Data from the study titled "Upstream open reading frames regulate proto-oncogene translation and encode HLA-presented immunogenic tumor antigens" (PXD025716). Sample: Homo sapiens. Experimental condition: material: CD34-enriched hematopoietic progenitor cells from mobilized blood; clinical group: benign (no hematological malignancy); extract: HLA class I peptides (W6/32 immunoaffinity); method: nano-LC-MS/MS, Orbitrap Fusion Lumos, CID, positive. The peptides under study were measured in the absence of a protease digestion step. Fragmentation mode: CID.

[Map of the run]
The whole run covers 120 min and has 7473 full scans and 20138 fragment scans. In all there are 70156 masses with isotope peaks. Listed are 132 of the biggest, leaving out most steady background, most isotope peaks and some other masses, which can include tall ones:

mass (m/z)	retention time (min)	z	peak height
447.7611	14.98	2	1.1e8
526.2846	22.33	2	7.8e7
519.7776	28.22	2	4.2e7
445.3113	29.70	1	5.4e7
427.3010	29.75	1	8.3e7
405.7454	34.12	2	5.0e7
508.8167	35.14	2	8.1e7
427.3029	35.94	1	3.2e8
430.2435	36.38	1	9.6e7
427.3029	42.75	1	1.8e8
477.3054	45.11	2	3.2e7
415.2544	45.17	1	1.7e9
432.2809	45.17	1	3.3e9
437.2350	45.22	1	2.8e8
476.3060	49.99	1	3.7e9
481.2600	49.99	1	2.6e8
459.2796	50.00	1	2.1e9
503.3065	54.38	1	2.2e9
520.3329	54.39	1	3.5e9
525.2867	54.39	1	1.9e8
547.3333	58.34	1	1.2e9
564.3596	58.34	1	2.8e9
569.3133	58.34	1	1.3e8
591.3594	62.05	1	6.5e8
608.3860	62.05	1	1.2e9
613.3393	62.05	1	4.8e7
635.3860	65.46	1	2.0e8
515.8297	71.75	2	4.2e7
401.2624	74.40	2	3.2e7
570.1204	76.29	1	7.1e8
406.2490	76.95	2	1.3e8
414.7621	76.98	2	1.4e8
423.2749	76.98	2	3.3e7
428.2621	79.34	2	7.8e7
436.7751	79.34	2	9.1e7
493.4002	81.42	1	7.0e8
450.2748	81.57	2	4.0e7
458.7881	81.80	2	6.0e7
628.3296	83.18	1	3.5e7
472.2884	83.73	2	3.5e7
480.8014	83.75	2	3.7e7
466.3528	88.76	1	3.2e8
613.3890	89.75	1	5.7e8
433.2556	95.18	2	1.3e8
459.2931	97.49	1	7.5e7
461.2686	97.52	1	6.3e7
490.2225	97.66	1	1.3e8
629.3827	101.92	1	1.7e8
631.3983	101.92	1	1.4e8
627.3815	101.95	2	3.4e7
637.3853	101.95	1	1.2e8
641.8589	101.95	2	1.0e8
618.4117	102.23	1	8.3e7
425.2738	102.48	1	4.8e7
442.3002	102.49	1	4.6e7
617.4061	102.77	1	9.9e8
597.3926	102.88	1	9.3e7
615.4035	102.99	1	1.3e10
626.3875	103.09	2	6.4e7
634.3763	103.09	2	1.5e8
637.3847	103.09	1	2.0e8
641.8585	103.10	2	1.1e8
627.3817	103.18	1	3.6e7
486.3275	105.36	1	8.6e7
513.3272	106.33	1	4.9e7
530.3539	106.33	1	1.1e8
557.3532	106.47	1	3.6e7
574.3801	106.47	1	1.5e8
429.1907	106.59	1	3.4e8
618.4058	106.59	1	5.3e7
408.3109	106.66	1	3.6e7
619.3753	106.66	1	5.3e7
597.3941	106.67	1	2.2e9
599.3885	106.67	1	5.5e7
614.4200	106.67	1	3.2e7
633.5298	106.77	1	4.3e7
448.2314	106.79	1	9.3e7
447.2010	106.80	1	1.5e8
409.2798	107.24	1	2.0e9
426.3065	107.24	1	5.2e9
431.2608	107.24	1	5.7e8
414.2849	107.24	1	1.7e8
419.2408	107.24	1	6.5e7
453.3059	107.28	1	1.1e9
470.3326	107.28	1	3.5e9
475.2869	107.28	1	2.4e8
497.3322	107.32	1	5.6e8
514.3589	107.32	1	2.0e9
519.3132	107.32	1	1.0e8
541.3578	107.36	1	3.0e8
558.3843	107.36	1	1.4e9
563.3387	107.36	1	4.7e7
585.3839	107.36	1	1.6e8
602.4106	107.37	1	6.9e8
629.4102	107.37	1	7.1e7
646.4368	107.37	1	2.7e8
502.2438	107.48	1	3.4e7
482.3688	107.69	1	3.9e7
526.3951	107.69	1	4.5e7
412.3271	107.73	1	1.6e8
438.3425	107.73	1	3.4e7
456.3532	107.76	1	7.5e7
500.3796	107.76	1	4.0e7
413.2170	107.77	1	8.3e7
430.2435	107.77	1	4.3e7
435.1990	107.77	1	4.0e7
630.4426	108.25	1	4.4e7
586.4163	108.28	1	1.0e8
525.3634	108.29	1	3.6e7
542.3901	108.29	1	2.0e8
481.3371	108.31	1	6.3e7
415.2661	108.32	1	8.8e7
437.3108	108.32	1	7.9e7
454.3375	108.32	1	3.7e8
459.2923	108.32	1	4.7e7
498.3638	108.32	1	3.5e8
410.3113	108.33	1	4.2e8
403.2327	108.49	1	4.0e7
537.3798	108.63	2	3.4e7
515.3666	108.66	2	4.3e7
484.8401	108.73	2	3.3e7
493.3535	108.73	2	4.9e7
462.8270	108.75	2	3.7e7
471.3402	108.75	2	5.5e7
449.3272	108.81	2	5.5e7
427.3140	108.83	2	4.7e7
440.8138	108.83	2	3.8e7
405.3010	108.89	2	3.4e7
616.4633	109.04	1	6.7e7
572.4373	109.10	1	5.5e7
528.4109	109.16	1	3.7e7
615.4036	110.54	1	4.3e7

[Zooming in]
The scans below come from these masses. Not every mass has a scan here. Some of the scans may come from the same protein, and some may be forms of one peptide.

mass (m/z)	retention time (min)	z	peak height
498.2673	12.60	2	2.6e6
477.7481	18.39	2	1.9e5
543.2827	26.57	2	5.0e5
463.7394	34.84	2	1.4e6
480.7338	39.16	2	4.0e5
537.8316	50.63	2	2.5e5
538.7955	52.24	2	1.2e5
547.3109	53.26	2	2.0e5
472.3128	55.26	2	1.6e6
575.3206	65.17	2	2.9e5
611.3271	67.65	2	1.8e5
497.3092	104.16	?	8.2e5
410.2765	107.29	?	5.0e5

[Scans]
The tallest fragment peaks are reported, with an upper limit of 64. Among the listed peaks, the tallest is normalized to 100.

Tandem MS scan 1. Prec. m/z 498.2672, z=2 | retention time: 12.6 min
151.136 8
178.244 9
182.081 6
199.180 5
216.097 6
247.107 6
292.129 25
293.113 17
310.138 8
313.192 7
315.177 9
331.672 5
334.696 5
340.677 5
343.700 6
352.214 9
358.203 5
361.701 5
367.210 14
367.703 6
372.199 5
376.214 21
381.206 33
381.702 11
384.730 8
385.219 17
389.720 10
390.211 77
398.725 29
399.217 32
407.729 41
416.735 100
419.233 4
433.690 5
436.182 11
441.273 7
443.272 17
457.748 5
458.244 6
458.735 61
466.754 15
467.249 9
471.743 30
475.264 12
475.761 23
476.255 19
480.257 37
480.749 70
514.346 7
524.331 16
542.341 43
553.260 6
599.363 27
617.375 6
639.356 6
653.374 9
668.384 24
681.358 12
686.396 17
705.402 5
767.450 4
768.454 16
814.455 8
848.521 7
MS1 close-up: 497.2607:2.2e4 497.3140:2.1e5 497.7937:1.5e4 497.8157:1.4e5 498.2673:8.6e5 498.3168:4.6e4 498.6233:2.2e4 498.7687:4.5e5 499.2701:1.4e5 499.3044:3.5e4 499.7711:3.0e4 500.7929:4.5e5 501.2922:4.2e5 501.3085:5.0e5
Match: GTRKVGSQY - 0.99
Fragment matches:
y1	182.081
y2-H2O	292.129
y2-NH3	293.113
y2	310.138
b3	315.177
b7-H2O^2	334.696
b7^2	343.700
b8-H2O^2	398.725
b8-NH3^2	399.217
b8^2	407.729
y7^2	419.233
y4-H2O	436.182
b4	443.272
a5	514.346
b5-H2O	524.331
b5	542.341
y5	553.260
b6	599.363
b7-H2O	668.384
y6	681.358
b7	686.396
b8	814.455

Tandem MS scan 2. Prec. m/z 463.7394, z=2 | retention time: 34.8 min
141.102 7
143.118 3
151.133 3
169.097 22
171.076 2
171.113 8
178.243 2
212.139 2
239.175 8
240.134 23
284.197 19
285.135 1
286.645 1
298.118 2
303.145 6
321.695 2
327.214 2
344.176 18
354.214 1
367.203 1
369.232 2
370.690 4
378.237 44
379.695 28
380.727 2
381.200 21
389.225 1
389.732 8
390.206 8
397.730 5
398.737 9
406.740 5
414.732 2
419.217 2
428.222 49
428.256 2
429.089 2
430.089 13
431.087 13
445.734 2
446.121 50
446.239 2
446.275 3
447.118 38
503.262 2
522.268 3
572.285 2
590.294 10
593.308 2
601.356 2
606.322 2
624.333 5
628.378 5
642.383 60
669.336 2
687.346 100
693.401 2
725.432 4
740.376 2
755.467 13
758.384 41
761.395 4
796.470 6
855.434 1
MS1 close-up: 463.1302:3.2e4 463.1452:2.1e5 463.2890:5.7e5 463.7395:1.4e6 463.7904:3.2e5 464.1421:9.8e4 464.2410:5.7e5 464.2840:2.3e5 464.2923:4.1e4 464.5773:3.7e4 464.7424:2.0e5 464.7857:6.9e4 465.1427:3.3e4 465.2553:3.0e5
Match: APAPSTVHF - 0.99
Fragment matches:
a2	141.102
b2	169.097
a3	212.139
b3	240.134
y2-H2O	285.135
y5-H2O^2	286.645
y2	303.145
y6^2	344.176
y7-H2O^2	370.690
y7^2	379.695
b8^2	381.200
y8-H2O^2	419.217
y8^2	428.222
y4	503.262
PSTVH internal	522.268
y5-H2O	572.285
y5	590.294
b7-H2O	606.322
b7	624.333
y6-H2O	669.336
y6	687.346
y7-H2O	740.376
y7	758.384
b8	761.395
y8	855.434

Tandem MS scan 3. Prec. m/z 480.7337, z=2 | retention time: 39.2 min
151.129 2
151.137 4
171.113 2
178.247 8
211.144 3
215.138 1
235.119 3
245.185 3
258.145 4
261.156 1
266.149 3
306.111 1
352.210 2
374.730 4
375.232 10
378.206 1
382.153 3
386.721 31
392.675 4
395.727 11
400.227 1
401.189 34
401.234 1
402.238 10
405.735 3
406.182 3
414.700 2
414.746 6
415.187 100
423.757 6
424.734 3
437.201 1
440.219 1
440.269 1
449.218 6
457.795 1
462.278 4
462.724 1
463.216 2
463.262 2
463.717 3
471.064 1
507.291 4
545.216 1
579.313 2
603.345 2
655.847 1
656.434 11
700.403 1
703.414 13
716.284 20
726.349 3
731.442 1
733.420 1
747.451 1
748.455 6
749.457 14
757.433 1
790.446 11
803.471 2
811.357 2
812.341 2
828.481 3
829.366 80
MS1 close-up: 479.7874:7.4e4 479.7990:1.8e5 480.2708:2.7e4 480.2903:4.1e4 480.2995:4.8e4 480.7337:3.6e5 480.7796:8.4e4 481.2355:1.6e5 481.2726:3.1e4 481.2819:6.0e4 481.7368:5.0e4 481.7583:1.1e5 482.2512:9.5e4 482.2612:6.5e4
Match: HPM[Oxidation]YGNIL - 0.99
Fragment matches:
b2	235.119
y2	245.185
b3	382.153
b7-H2O^2	406.182
b7^2	415.187
b4	545.216
y5	579.313
b6	716.284
y6	726.349
b7-H2O	811.357
b7-NH3	812.341
b7	829.366

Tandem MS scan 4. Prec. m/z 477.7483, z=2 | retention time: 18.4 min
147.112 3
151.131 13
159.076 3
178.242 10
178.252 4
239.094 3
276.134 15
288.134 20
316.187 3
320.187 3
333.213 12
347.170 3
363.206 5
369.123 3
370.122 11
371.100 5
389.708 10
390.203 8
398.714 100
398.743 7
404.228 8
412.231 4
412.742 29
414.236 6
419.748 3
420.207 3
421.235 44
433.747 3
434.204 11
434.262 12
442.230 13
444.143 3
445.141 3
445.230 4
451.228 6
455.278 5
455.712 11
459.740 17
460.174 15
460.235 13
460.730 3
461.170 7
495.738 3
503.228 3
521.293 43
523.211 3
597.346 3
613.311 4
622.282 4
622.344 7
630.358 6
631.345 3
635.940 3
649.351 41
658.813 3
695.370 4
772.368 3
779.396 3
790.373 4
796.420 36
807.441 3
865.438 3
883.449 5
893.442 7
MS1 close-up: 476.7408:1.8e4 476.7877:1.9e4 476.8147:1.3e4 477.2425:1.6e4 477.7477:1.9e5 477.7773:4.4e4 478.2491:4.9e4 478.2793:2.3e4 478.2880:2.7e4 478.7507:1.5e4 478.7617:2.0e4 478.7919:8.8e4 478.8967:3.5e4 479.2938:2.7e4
Match: ASFQSTSVK - 0.99
Fragment matches:
y1	147.112
b2	159.076
FQ internal	276.134
b3-H2O	288.134
y3-NH3	316.187
y3	333.213
y7-H2O^2	389.708
y7-NH3^2	390.203
y7^2	398.714
b4	434.204
y4	434.262
y8^2	442.230
b5-H2O	503.228
y5	521.293
b6	622.282
y6-H2O	631.345
y6	649.351
y7-NH3	779.396
b8-H2O	790.373
y7	796.420
y8-H2O	865.438
y8	883.449

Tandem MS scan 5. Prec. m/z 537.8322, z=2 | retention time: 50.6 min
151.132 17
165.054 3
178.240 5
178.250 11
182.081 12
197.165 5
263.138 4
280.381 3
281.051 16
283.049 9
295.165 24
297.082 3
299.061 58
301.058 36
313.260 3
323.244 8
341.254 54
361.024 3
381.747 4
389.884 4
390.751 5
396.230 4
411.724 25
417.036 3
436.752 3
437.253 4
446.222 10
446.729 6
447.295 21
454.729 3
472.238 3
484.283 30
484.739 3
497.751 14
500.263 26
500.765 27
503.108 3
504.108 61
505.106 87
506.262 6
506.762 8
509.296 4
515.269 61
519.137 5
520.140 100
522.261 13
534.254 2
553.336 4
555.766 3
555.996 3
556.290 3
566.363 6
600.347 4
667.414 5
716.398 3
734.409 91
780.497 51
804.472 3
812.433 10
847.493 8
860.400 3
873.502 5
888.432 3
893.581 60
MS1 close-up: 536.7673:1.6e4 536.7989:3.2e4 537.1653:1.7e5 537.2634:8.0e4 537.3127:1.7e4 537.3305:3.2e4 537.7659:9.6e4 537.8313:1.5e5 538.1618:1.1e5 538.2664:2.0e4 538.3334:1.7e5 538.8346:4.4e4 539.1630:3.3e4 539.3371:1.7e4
Match: KVLPQTILY - 0.99
Fragment matches:
y1	182.081
y2	295.165
a3	313.260
b3-H2O	323.244
b3	341.254
b7-H2O^2	381.747
b7^2	390.751
b8^2	447.295
y4	509.296
PQTIL internal	553.336
b5	566.363
b6	667.414
y6-H2O	716.398
y6	734.409
b7	780.497
y7	847.493
b8	893.581

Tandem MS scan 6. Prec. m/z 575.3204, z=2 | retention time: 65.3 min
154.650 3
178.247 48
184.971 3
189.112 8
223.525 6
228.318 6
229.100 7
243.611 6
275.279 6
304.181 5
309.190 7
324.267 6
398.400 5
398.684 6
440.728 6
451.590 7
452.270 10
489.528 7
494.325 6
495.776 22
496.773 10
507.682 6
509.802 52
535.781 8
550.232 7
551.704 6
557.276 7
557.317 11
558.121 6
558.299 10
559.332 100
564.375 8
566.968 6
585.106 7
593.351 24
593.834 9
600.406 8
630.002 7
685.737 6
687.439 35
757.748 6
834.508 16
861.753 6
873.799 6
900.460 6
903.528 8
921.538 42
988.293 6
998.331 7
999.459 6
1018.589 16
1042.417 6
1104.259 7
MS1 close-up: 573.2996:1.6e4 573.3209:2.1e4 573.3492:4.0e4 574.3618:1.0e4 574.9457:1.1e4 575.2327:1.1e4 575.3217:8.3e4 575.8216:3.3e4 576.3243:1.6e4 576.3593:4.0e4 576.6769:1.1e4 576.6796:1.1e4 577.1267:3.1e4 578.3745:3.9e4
Match: MPSFSKIGGIL - 0.99
Fragment matches:
b2	229.100
y9-H2O^2	452.270
y10^2	509.802
b5	550.232
y6	600.406
y7	687.439
y8	834.508
y9-H2O	903.528
y9	921.538
y10	1018.589

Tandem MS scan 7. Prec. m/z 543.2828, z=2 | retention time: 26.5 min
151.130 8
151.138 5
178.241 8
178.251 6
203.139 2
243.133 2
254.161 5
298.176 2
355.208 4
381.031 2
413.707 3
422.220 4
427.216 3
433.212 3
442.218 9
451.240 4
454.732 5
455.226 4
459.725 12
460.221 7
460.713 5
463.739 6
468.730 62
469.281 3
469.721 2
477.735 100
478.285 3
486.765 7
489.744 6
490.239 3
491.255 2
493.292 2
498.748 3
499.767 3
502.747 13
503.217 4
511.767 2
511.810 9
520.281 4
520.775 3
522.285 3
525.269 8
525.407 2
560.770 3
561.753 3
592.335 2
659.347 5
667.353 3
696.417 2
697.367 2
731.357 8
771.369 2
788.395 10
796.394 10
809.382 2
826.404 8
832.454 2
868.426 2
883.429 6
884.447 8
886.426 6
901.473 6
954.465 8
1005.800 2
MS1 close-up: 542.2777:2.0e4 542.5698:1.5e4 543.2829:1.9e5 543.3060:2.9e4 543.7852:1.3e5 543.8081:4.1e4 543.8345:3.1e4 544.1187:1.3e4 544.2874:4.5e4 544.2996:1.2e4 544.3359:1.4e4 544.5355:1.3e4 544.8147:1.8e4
Match: SPIERNEQL - 0.99
Fragment matches:
y2-NH3	243.133
b3	298.176
b7^2	413.707
b4	427.216
y7^2	451.240
b8-H2O^2	468.730
b8^2	477.735
y8-NH3^2	491.255
y8^2	499.767
y5	659.347
b6	697.367
y6-NH3	771.369
y6	788.395
b7-NH3	809.382
b7	826.404
y7-NH3	884.447
y7	901.473
b8	954.465
Looks chimeric with: TPRPGSAESAL/2 at m/z 543.28, with y2 203.139, b3 355.208, b7 667.353, y8 731.357, b8 796.394, b9 883.429

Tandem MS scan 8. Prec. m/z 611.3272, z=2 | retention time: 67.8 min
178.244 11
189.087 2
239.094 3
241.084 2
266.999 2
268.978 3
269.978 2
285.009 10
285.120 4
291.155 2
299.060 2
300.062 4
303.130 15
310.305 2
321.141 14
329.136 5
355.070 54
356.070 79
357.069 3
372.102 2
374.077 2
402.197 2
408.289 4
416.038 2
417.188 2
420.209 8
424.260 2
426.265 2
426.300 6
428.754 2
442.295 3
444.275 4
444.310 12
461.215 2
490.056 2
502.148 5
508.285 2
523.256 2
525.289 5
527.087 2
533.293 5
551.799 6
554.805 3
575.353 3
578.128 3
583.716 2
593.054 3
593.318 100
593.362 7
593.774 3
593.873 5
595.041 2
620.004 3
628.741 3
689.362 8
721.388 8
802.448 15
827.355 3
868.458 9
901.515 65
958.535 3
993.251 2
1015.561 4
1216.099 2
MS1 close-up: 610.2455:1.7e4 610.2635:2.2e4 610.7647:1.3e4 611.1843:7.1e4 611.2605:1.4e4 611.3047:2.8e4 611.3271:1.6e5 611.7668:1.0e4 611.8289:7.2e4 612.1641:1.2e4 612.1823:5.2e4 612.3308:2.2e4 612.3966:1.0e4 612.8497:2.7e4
Match: [Gln->pyro-Glu]-QIHDIVLVGGST - 0.60; [Gln->pyro-Glu]-QIHDLVLVGGST - 0.35
Leucine and isoleucine cannot be told apart here.
Fragment matches for the leading candidate:
y2-H2O	189.087
y4-H2O	303.130
y4	321.141
y5-H2O	402.197
y5	420.209
b10^2	508.285
y6	533.293
b11^2	551.799
b6	689.362
b7	802.448
b8	901.515
b9	958.535
b10	1015.561

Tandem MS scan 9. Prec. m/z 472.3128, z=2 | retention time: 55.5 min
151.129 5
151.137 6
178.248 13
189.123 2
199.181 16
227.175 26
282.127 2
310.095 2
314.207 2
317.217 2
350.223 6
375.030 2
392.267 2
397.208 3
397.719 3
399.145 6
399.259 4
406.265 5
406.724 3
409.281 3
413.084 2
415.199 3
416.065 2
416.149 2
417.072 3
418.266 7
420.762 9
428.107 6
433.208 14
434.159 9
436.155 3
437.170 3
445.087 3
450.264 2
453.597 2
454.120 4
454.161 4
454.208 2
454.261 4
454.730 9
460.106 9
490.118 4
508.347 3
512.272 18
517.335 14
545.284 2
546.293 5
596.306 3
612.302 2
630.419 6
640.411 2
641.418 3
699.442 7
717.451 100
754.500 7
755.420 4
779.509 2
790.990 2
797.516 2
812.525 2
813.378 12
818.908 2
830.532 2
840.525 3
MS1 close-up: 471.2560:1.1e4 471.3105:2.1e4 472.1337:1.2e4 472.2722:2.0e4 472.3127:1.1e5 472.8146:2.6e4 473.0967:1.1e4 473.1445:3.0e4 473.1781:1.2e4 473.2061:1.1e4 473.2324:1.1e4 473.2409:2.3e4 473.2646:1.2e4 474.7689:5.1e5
Match: LLSISLLGK - 0.98
Fragment matches:
a2	199.181
b2	227.175
b3	314.207
y3	317.217
y7-H2O^2	350.223
b4-H2O	409.281
y5	517.335
y6	630.419
y7-H2O	699.442
y7	717.451
b8-H2O	779.509
b8	797.516
y8-H2O	812.525
y8	830.532

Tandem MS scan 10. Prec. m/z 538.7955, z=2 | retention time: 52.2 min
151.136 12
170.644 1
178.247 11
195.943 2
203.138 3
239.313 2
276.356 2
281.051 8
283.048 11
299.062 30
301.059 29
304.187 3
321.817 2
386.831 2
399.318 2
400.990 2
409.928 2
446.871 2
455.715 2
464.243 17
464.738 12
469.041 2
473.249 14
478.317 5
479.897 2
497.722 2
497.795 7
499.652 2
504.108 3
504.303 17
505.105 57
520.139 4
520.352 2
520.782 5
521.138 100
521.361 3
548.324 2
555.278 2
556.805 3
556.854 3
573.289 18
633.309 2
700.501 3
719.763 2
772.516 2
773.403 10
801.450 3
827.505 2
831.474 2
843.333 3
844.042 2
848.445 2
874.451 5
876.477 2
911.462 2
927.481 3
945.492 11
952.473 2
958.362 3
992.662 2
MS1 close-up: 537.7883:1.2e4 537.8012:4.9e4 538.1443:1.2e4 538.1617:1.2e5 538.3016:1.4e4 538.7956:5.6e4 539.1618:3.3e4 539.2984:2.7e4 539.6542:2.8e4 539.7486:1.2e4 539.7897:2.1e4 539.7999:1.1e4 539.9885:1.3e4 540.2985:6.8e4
Match: SPSTTVTVTAL - 0.90
Fragment matches:
y2	203.138
y3	304.187
y5	504.303
b6-H2O	555.278
b6	573.289
b8	773.403
b9	874.451
b10-H2O	927.481
b10	945.492

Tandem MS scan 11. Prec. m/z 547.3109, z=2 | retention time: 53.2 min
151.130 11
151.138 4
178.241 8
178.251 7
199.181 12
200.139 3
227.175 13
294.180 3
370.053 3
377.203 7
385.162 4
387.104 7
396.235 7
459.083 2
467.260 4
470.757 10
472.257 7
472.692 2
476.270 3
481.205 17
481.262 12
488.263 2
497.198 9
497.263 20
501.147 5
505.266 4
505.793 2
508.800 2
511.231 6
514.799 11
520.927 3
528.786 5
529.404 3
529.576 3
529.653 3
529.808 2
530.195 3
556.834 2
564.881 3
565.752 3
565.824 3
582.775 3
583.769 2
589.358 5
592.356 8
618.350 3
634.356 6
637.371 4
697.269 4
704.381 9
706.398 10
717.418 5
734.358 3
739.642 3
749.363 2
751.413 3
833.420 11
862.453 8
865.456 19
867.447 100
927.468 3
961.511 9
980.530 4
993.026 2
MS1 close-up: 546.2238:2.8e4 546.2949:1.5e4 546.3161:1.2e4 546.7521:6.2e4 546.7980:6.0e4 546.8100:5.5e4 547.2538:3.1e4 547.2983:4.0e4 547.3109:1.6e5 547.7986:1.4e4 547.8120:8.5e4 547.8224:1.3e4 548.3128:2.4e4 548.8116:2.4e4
Match: LLYDLVTEK - 0.99
Fragment matches:
a2	199.181
b2	227.175
y3	377.203
y4	476.270
b4	505.266
y5	589.358
b5	618.350
y6	704.381
b6	717.418
y7	867.447
y8	980.530

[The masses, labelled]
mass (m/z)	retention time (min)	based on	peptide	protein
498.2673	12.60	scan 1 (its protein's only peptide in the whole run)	GTRKVGSQY	CFB (rests on one peptide)
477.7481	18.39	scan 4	ASFQSTSVK	LIMA1
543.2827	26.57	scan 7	SPIERNEQL	ZNF226
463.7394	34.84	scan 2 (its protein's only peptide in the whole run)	APAPSTVHF	KLF10 (rests on one peptide)
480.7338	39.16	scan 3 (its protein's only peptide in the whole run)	HPM[Oxidation]YGNIL	SEC13 (rests on one peptide)
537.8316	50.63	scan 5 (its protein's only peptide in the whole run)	KVLPQTILY	RNF216 (rests on one peptide)
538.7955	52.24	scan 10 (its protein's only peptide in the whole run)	SPSTTVTVTAL	HCFC1 (rests on one peptide)
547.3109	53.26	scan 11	LLYDLVTEK	SIL1
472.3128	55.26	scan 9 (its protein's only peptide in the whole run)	LLSISLLGK	TMEM94 (rests on one peptide)
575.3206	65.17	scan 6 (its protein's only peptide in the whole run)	MPSFSKIGGIL	IQGAP2 (rests on one peptide)
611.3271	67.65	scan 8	[Gln->pyro-Glu]-QIHDIVLVGGST (I or L uncertain)	HSPA8 (or a close relative)
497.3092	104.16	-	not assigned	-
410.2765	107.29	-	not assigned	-